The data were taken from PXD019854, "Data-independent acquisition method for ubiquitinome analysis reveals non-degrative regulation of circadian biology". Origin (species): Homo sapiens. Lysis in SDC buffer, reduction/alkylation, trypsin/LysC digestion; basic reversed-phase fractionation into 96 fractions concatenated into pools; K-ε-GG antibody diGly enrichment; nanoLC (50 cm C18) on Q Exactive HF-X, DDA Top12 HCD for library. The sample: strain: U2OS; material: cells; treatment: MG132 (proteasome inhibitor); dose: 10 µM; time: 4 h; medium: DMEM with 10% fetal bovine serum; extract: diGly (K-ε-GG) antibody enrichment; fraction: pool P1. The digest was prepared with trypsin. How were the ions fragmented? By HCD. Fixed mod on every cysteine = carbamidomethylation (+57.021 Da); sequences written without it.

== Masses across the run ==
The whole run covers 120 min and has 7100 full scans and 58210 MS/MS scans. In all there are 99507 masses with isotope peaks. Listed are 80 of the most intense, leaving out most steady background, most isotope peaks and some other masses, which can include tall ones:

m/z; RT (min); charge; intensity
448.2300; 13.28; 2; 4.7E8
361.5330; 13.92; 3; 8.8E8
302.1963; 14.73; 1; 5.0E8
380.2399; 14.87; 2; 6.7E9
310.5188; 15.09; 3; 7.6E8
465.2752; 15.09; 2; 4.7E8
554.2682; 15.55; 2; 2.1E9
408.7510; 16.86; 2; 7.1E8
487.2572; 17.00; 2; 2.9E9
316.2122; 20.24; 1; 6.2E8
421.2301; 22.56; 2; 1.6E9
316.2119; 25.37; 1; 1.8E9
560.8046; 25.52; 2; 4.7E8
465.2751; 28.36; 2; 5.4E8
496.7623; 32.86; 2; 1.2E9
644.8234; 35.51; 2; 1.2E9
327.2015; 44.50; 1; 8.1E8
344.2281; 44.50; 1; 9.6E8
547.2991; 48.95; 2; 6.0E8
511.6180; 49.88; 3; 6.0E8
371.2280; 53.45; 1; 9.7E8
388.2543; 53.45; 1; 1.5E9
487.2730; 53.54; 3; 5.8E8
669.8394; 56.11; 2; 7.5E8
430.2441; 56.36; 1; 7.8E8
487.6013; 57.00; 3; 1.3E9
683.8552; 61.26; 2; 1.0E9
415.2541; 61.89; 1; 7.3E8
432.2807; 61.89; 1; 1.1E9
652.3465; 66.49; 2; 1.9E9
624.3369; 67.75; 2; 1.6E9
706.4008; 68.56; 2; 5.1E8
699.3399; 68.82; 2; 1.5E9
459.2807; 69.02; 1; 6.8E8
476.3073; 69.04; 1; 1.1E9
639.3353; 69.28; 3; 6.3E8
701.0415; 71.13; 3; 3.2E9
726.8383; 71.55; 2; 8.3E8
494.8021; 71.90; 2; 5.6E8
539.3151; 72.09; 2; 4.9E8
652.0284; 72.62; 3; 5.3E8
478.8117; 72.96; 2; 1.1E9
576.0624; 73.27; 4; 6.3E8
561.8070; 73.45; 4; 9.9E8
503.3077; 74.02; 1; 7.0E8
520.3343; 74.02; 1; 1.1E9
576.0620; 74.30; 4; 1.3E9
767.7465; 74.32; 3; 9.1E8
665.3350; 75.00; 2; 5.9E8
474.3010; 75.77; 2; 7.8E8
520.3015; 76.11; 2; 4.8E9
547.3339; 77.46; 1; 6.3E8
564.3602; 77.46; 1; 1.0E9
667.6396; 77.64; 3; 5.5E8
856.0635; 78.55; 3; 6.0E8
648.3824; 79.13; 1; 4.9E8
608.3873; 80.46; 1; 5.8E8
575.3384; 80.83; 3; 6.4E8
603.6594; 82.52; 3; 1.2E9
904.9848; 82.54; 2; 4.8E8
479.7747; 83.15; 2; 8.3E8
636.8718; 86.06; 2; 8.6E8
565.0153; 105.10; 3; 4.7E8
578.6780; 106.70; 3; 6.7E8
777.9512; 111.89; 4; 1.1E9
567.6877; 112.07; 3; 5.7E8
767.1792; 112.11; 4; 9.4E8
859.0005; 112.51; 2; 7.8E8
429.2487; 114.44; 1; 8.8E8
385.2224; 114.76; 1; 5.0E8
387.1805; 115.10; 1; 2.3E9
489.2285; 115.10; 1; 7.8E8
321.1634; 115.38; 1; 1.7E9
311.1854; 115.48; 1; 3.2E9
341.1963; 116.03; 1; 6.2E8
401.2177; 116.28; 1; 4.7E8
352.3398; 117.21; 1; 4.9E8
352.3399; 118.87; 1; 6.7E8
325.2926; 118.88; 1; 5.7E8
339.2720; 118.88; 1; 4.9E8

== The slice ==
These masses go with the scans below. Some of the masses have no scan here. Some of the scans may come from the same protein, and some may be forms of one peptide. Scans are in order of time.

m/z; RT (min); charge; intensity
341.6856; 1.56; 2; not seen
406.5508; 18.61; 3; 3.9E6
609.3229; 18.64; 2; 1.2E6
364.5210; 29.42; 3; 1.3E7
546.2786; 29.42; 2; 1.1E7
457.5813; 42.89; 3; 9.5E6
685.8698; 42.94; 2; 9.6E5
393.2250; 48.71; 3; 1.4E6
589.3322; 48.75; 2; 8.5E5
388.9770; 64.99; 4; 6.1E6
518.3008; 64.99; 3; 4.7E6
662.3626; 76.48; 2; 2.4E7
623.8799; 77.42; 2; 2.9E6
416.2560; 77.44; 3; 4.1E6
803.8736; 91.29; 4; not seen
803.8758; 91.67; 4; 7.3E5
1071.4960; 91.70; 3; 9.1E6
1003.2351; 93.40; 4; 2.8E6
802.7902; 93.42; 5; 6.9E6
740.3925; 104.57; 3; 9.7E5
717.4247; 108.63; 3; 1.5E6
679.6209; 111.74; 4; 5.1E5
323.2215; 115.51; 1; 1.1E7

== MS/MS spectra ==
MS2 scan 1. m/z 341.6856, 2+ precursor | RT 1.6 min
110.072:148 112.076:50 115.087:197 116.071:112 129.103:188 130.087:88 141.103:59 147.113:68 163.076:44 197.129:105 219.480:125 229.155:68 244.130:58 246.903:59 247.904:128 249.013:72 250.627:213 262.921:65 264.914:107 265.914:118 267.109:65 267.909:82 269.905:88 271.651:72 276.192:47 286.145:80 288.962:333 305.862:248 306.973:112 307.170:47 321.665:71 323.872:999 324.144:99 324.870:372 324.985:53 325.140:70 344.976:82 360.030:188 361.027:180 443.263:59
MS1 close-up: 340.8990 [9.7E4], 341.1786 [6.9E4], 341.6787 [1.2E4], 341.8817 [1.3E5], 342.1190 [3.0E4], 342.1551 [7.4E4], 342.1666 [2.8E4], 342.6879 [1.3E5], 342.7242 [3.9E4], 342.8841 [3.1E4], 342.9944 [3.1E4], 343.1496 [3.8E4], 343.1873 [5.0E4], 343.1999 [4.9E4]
Annotated peaks: no ion series assigned
Peptide call: no peptide assigned

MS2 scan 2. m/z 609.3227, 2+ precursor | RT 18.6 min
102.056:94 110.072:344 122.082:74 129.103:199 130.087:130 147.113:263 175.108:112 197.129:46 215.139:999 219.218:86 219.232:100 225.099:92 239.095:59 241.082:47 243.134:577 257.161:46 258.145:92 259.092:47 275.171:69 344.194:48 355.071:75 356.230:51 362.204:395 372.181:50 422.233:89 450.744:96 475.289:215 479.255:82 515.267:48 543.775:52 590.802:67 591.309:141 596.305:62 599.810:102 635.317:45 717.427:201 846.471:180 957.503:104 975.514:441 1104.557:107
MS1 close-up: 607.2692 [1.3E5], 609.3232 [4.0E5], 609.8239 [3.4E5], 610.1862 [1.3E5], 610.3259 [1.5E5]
Annotated peaks: E immonium 102.056; y1-H2O+ 129.103; y1-NH3+ 130.087; y1+ 147.113; a2+ 215.139; internal-EE-H2O 241.082; b2+ 243.134; y2-H2O+ 257.161; y2-NH3+ 258.145; internal-EE 259.092; y2+ 275.171; y3-H2O+ 344.194; internal-K[GG]L 356.230; y3+ 362.204; b3+ 372.181; y4+ 475.289; y7-H2O++ 479.255; y8-H2O++ 543.775; y5+ 717.427; y6+ 846.471; y7-H2O+ 957.503; y7+ 975.514; y8+ 1104.557
Peptide call: LEEEK[GG]LSQK, probability 99%

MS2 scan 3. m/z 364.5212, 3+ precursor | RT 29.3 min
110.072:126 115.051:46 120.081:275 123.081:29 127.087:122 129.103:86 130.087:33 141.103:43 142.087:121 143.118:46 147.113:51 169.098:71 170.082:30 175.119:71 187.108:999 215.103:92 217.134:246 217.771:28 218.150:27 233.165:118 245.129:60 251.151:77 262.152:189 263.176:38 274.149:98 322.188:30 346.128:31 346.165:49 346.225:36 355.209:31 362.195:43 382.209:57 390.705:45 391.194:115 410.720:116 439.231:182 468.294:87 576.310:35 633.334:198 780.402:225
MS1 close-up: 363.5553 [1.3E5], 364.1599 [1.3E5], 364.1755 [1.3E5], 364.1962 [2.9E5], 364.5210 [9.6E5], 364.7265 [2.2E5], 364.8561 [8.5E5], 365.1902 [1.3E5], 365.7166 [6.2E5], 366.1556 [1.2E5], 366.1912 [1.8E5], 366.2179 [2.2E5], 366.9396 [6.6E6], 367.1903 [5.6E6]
Annotated peaks: F immonium 120.081; y1+ 175.119; a2+ 187.108; b2+ 215.103; internal-PF-CO 217.134; internal-PF 245.129; y2+ 262.152; y5++ 390.705; y3+ 391.194; y6++ 439.231; y4+ 633.334; y5+ 780.402
Peptide call: DVPFK[GG]ESR, probability 99%

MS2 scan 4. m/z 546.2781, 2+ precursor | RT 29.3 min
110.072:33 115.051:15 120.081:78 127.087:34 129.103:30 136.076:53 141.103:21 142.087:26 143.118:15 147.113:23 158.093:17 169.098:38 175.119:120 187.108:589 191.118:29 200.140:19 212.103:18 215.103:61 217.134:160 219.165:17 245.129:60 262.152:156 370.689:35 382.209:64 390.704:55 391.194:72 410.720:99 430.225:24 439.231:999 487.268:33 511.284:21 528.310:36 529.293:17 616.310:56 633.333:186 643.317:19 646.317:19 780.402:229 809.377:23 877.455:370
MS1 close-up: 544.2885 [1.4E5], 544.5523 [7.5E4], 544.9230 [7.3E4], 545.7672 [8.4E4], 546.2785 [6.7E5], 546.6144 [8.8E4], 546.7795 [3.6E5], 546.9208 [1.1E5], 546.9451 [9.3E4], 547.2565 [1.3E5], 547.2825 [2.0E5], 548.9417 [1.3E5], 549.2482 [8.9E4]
The same neutral mass as scan 3, in a different charge state and at about the same time. Recurring here: that scan's b2+, y1+, y2+, y3+, y4+, y5+, y5++ and y6++.
Annotated peaks: F immonium 120.081; y1-NH3+ 158.093; y1+ 175.119; a2+ 187.108; b2+ 215.103; internal-PF-CO 217.134; internal-PF 245.129; y2+ 262.152; y5++ 390.704; y3+ 391.194; y6-H2O++ 430.225; y6++ 439.231; internal-PFK[GG] 487.268; y4-NH3+ 616.310; y4+ 633.333; y5+ 780.402; y6+ 877.455
Peptide call: DVPFK[GG]ESR, probability 99%

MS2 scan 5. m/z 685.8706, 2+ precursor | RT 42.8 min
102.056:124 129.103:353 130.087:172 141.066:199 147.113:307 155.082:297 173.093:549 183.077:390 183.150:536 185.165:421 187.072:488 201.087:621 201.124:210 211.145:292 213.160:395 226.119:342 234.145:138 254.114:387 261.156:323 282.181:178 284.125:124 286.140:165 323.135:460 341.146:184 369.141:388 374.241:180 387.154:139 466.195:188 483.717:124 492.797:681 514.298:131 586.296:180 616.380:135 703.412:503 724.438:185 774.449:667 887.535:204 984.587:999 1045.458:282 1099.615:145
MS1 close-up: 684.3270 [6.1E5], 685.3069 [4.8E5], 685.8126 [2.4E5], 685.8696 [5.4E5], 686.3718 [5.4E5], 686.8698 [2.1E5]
Annotated peaks: a1+ 102.056; y1-H2O+ 129.103; y1-NH3+ 130.087; y1+ 147.113; a2+ 173.093; b2-H2O+ 183.077; internal-PL-CO 183.150; internal-AD 187.072; b2+ 201.087; internal-PL 211.145; b3-H2O+ 254.114; y2+ 261.156; internal-PLA 282.181; internal-ADP 284.125; b4-H2O+ 369.141; y3+ 374.241; b4+ 387.154; b5-H2O+ 466.195; y8++ 492.797; internal-LASK[GG] 514.298; y4+ 616.380; y5+ 703.412; internal-PLASK[GG]L 724.438; y6+ 774.449; y7+ 887.535; y8+ 984.587; y9+ 1099.615
Peptide call: EAADPLASK[GG]LNK, probability 99%

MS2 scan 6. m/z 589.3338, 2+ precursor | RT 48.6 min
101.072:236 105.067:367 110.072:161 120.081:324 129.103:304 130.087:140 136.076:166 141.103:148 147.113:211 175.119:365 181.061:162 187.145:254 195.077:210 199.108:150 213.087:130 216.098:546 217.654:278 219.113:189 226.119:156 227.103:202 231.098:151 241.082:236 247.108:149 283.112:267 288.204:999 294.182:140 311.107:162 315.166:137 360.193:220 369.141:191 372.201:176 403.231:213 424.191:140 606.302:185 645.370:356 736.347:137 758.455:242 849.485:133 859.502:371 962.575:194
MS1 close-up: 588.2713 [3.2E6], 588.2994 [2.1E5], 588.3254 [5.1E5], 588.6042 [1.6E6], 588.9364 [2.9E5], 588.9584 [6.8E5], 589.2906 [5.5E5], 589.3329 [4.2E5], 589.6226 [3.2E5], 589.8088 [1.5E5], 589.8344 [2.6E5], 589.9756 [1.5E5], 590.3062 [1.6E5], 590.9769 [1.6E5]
Annotated peaks: Q immonium 101.072; F immonium 120.081; y1-H2O+ 129.103; y1-NH3+ 130.087; y1+ 147.113; b2+ 216.098; y2+ 294.182; y6+ 849.485; y7+ 962.575
Peptide call: SQLEK[GG]LAFK, probability 99%

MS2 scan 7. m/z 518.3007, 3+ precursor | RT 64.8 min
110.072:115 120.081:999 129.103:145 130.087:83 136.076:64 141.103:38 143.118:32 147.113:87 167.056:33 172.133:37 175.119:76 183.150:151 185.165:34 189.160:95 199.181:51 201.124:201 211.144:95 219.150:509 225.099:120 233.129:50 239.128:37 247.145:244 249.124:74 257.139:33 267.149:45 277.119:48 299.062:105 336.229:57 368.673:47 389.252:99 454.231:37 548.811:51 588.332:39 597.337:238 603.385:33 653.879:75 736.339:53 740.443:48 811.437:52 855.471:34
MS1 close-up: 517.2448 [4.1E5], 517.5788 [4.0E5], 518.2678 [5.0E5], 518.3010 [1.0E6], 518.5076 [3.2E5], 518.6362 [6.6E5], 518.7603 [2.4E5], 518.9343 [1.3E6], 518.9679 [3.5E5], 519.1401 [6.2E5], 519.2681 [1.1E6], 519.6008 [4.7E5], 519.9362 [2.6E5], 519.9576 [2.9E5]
Annotated peaks: H immonium 110.072; F immonium 120.081; y1-H2O+ 129.103; y1-NH3+ 130.087; y1+ 147.113; internal-LP-CO 183.150; internal-LP 211.144; a2+ 219.150; b2+ 247.145; y2+ 389.252; internal-PLQD 454.231; y8++ 548.811; y9-H2O++ 588.332; y9++ 597.337; y4+ 603.385; y10++ 653.879; y5+ 740.443; y6+ 855.471
Peptide call: FVLPLQDHTIK[GG]K, probability 99%

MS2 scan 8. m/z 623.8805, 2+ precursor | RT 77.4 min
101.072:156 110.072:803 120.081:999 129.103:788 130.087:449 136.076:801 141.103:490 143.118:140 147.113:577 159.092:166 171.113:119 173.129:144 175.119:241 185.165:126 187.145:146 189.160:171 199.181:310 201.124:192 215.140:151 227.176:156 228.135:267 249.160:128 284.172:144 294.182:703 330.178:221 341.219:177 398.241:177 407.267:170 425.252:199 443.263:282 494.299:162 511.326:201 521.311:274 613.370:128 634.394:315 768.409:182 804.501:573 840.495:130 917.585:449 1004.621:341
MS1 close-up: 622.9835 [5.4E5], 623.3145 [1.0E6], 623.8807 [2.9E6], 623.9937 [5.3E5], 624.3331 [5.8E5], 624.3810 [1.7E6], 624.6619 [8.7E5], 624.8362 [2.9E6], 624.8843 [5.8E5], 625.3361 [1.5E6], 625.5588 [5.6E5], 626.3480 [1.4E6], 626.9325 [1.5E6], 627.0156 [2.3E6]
Annotated peaks: F immonium 120.081; y1-H2O+ 129.103; y1-NH3+ 130.087; internal-IG-CO 143.118; y1+ 147.113; internal-IG 171.113; internal-SI-CO 173.129; internal-IL-CO 199.181; internal-SI 201.124; internal-IL 227.176; internal-LN 228.135; y2+ 294.182; b2+ 330.178; internal-ILN 341.219; internal-GILN 398.241; y3+ 407.267; b3-H2O+ 425.252; b3+ 443.263; y9-NH3++ 494.299; y4+ 521.311; b5+ 613.370; y5+ 634.394; y7+ 804.501; b7+ 840.495; y8+ 917.585; y9+ 1004.621
Peptide call: K[GG]SIGILNIFK, probability 99%

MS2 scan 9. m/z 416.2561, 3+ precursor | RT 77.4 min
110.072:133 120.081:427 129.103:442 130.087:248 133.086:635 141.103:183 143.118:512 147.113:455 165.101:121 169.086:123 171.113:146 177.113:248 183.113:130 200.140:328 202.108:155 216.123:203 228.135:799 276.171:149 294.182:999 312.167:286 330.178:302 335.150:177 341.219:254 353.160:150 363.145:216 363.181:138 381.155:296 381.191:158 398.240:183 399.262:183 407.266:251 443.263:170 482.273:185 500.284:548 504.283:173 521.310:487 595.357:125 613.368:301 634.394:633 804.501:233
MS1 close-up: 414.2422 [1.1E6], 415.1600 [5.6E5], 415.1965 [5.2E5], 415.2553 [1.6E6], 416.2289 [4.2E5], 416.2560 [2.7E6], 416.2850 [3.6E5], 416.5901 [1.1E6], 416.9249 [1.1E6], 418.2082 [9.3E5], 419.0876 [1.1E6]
Same neutral mass as scan 8, in a different charge state and at about the same time. Recurring here: that scan's b3+, b5+, y1+, y2+, y3+, y4+, y5+ and y7+.
Annotated peaks: F immonium 120.081; y1-H2O+ 129.103; y1-NH3+ 130.087; internal-IG-CO 143.118; y1+ 147.113; internal-IG 171.113; internal-LN-CO 200.140; internal-LN 228.135; y2-H2O+ 276.171; y2+ 294.182; b2-H2O+ 312.167; b2+ 330.178; internal-ILN 341.219; internal-GILN 398.240; y3+ 407.266; b3+ 443.263; b4-H2O+ 482.273; b4+ 500.284; y4-NH3+ 504.283; y4+ 521.310; b5-H2O+ 595.357; b5+ 613.368; y5+ 634.394; y7+ 804.501
Peptide call: K[GG]SIGILNIFK, probability 99%

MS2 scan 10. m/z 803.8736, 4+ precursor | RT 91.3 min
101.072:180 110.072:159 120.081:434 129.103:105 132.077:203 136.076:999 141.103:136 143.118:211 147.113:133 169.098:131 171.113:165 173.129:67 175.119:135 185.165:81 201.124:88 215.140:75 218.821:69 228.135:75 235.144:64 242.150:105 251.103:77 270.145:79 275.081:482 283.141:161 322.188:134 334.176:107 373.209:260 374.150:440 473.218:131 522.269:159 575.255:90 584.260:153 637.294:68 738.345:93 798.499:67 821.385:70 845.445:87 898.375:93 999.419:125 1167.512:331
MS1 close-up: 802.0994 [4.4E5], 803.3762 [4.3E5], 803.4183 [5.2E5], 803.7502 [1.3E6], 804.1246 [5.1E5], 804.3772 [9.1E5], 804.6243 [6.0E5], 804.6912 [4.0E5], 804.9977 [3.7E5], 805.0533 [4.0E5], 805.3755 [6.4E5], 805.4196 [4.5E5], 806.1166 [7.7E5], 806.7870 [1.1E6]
Annotated peaks: Q immonium 101.072; H immonium 110.072; F immonium 120.081; Y immonium 136.076; internal-PA-CO 141.103; internal-PA 169.098; internal-LS-CO 173.129; y1+ 175.119; internal-LS 201.124; internal-IQ 242.150; internal-PAT 270.145; b2+ 275.081; y2+ 322.188; b3+ 374.150; b4+ 473.218; y4+ 522.269; y10-H2O++ 575.255; y10++ 584.260; y5+ 637.294; y6+ 738.345; b14++ 821.385; y7+ 898.375; y8+ 999.419; y10+ 1167.512
Peptide call: NCVVLSDIHIDIM[Oxidation]DYIQPATCTDAEFR, probability 90%

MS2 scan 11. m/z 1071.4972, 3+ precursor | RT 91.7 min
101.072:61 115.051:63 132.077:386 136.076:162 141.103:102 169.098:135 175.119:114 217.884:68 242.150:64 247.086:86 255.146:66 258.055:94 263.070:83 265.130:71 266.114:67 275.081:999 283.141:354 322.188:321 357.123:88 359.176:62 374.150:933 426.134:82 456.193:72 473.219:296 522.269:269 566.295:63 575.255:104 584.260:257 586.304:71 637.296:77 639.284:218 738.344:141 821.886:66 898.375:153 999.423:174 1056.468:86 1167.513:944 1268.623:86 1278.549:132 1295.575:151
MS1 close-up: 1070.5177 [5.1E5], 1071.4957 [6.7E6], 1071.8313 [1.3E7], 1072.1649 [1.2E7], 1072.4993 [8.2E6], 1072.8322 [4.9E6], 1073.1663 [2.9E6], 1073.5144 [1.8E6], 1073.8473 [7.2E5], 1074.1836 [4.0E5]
The same neutral mass as scan 10, at another charge and at about the same time. The peaks in common include scan 10's y2+, y4+, y5+, y6+, y7+, y8+, y10+ and y10++.
Annotated peaks: Q immonium 101.072; Y immonium 136.076; internal-PA-CO 141.103; internal-PA 169.098; y1+ 175.119; internal-IQ 242.150; a2+ 247.086; b2-NH3+ 258.055; internal-M[Oxidation]D 263.070; b2+ 275.081; y2+ 322.188; b3-NH3+ 357.123; internal-CVV 359.176; b3+ 374.150; internal-M[Oxidation]DY 426.134; b4-NH3+ 456.193; b4+ 473.219; y4+ 522.269; y10-H2O++ 575.255; y10++ 584.260; b5+ 586.304; y5+ 637.296; y11-H2O++ 639.284; y6+ 738.344; y7+ 898.375; y8+ 999.423; y10+ 1167.513; y11-NH3+ 1278.549; y11+ 1295.575
Peptide call: NCVVLSDIHIDIM[Oxidation]DYIQPATCTDAEFR, probability 99%

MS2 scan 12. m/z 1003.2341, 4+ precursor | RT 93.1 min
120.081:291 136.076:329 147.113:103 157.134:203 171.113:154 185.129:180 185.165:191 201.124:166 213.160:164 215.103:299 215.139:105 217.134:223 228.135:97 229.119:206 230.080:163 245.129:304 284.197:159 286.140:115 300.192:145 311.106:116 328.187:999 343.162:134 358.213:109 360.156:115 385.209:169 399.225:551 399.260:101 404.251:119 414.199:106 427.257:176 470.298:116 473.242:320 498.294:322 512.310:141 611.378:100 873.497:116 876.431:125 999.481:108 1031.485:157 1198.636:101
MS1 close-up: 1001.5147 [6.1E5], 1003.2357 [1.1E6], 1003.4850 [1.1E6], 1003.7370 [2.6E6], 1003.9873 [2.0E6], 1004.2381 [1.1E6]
Annotated peaks: F immonium 120.081; Y immonium 136.076; y1+ 147.113; internal-AI-CO 157.134; internal-VA 171.113; internal-AI 185.129; internal-IV-CO 185.165; internal-TV 201.124; internal-IV 213.160; b2+ 215.103; internal-PF-CO 217.134; internal-IN 228.135; internal-DI 229.119; internal-ND 230.080; internal-PF 245.129; internal-IVA 284.197; a3+ 300.192; internal-YM[Oxidation] 311.106; b3+ 328.187; internal-IND 343.162; internal-PFI 358.213; internal-DPF 360.156; internal-DIVA 399.225; a4+ 399.260; y4+ 404.251; internal-AIND 414.199; b4+ 427.257; a5+ 470.298; internal-DPFI 473.242; b5+ 498.294; b6+ 611.378; y8+ 873.497; y15++ 876.431; y17-CH4SO++ 999.481; y17++ 1031.485; y11+ 1198.636
Peptide call: VDIVAINDPFIDLNYM[Oxidation]VYM[Oxidation]FQYDSTHGKFHGTVK, probability 90%

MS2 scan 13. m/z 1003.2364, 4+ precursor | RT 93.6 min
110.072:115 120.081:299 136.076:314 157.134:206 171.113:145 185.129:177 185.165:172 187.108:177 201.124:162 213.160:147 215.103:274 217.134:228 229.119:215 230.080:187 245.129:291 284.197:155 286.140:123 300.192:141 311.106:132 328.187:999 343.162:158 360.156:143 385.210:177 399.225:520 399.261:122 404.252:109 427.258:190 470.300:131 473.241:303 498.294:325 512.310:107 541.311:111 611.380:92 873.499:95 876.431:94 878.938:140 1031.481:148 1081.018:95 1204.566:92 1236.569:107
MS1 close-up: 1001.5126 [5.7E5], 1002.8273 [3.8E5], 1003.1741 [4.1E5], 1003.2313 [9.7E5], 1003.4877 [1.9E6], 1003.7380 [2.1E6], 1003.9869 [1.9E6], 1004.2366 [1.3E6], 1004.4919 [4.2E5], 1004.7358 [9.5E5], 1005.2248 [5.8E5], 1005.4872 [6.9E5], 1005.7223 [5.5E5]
Same precursor as scan 12. The peaks in common include scan 12's b3+, b4+, b5+, b6+, y4+, y8+, y15++ and y17++.
Annotated peaks: H immonium 110.072; F immonium 120.081; Y immonium 136.076; internal-AI-CO 157.134; internal-VA 171.113; internal-AI 185.129; internal-IV-CO 185.165; a2+ 187.108; internal-TV 201.124; internal-IV 213.160; b2+ 215.103; internal-PF-CO 217.134; internal-DI 229.119; internal-PF 245.129; internal-IVA 284.197; a3+ 300.192; internal-YM[Oxidation] 311.106; b3+ 328.187; internal-IND 343.162; internal-DPF 360.156; internal-DIVA 399.225; a4+ 399.261; y4+ 404.252; b4+ 427.258; a5+ 470.300; internal-DPFI 473.241; b5+ 498.294; y5+ 541.311; b6+ 611.380; y8+ 873.499; y15++ 876.431; y17++ 1031.481; y18++ 1081.018
Peptide call: VDIVAINDPFIDLNYM[Oxidation]VYM[Oxidation]FQYDSTHGKFHGTVK, probability 90%

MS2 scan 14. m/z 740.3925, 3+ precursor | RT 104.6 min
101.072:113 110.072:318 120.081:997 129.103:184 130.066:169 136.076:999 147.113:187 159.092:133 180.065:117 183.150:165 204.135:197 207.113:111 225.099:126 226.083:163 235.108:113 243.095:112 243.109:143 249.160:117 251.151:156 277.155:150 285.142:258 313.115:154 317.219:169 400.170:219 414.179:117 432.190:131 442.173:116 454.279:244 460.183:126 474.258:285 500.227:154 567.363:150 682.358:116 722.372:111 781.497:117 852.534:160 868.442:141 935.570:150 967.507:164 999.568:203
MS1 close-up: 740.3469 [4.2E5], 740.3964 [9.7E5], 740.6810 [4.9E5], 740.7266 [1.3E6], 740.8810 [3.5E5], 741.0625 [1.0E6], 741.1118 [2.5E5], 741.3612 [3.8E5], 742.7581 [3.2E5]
Annotated peaks: a1+ 101.072; H immonium 110.072; F immonium 120.081; y1-H2O+ 129.103; y1+ 147.113; y2+ 204.135; internal-SF-CO 207.113; b2-H2O+ 225.099; b2-NH3+ 226.083; internal-SF 235.108; b2+ 243.109; internal-LH 251.151; b3-NH3+ 313.115; y3+ 317.219; y4+ 454.279; b4-NH3+ 460.183; y5+ 567.363; y7+ 781.497; y8+ 852.534; y9-CH4SO+ 935.570; y9+ 999.568
Peptide call: QNSFVAEAM[Oxidation]LLM[Oxidation]ATILHLGK, probability 90%

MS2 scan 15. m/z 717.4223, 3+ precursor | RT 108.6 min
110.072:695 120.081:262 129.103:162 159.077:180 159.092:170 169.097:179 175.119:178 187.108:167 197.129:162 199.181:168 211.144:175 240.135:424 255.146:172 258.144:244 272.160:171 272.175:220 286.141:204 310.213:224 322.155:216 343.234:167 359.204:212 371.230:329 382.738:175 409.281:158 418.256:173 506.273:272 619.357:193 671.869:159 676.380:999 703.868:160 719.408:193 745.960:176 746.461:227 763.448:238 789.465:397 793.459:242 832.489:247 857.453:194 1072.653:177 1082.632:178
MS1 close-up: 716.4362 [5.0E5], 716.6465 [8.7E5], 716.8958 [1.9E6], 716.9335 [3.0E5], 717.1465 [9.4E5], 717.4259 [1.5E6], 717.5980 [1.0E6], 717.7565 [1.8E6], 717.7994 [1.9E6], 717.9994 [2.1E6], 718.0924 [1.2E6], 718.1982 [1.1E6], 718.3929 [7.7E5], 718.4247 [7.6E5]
Annotated peaks: H immonium 110.072; F immonium 120.081; internal-SA 159.077; b2-H2O+ 169.097; y1+ 175.119; b2+ 187.108; internal-VP 197.129; b3-H2O+ 240.135; y2-NH3+ 255.146; b3+ 258.144; internal-SAL 272.160; y2+ 272.175; internal-LVP 310.213; a4+ 343.234; y3+ 359.204; b4+ 371.230; y4+ 506.273; y5+ 619.357; y6+ 676.380; y7+ 789.465; y10+ 1072.653
Peptide call: VSALVPFHNLGLLIGLFSPR, probability 99%

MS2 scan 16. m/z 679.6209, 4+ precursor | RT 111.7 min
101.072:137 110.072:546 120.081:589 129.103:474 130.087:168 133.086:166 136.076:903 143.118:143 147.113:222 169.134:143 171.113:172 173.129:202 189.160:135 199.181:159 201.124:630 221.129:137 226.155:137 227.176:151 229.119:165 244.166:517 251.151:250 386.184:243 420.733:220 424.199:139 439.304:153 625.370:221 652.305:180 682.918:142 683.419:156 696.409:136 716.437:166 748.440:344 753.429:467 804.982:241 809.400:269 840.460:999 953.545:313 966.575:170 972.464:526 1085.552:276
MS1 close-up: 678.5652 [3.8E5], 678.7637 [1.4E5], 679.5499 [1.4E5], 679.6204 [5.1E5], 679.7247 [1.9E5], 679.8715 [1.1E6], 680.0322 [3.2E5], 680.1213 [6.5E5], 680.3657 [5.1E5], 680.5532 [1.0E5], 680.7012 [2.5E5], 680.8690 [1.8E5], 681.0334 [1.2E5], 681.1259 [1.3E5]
Annotated peaks: a1+ 101.072; H immonium 110.072; F immonium 120.081; y1-H2O+ 129.103; y1-NH3+ 130.087; y1+ 147.113; y2-H2O+ 226.155; y2+ 244.166; y13++ 682.918; y13++ 13C 683.419; y7+ 716.437; y14++ 748.440; y15++ 804.982; y9+ 966.575
Peptide call: QNSFVAEAM[Oxidation]LLMATILHLGKSSLPK, probability 90%

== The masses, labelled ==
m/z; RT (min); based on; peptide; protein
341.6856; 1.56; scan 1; unknown; -
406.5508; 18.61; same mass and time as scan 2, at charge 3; LEEEK[GG]LSQK; COPB1
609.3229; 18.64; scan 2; LEEEK[GG]LSQK; COPB1
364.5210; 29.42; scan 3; DVPFK[GG]ESR; MROH1
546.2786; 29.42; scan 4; DVPFK[GG]ESR; MROH1
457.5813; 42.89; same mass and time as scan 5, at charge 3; EAADPLASK[GG]LNK; COPB1
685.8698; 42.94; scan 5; EAADPLASK[GG]LNK; COPB1
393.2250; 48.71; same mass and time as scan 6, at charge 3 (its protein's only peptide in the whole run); SQLEK[GG]LAFK; CYB5R4 (rests on one peptide)
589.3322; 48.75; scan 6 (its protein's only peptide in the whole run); SQLEK[GG]LAFK; CYB5R4 (rests on one peptide)
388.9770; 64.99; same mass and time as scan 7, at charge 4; FVLPLQDHTIK[GG]K; COPB1
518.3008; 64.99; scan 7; FVLPLQDHTIK[GG]K; COPB1
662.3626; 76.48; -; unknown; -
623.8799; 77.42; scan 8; K[GG]SIGILNIFK; MROH1
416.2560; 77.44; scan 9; K[GG]SIGILNIFK; MROH1
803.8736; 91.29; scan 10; NCVVLSDIHIDIM[Oxidation]DYIQPATCTDAEFR; COPB1
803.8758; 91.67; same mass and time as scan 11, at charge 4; NCVVLSDIHIDIM[Oxidation]DYIQPATCTDAEFR; COPB1
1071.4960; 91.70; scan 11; NCVVLSDIHIDIM[Oxidation]DYIQPATCTDAEFR; COPB1
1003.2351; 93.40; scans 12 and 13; VDIVAINDPFIDLNYM[Oxidation]VYM[Oxidation]FQYDSTHGKFHGTVK; GAPDH
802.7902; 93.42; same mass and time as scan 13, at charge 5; VDIVAINDPFIDLNYM[Oxidation]VYM[Oxidation]FQYDSTHGKFHGTVK; GAPDH
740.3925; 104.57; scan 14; QNSFVAEAM[Oxidation]LLM[Oxidation]ATILHLGK; COPB1
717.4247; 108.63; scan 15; VSALVPFHNLGLLIGLFSPR; MROH1
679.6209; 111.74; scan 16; QNSFVAEAM[Oxidation]LLMATILHLGKSSLPK; COPB1
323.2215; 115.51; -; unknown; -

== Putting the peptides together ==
- Scans 2, 5, 7, 10, 11, 14 and 16: 6 peptides of Coatomer subunit beta (COPB1, P53618). These scans cover residues 65-76, 578-602, 647-655, 704-715 and 815-841 of its 953 residues.
- Scans 3, 4, 8, 9 and 15: 3 peptides of Maestro heat-like repeat-containing protein family member 1 (MROH1, Q8NDA8). These scans cover residues 717-726, 956-975 and 1173-1180 of its 1641 residues.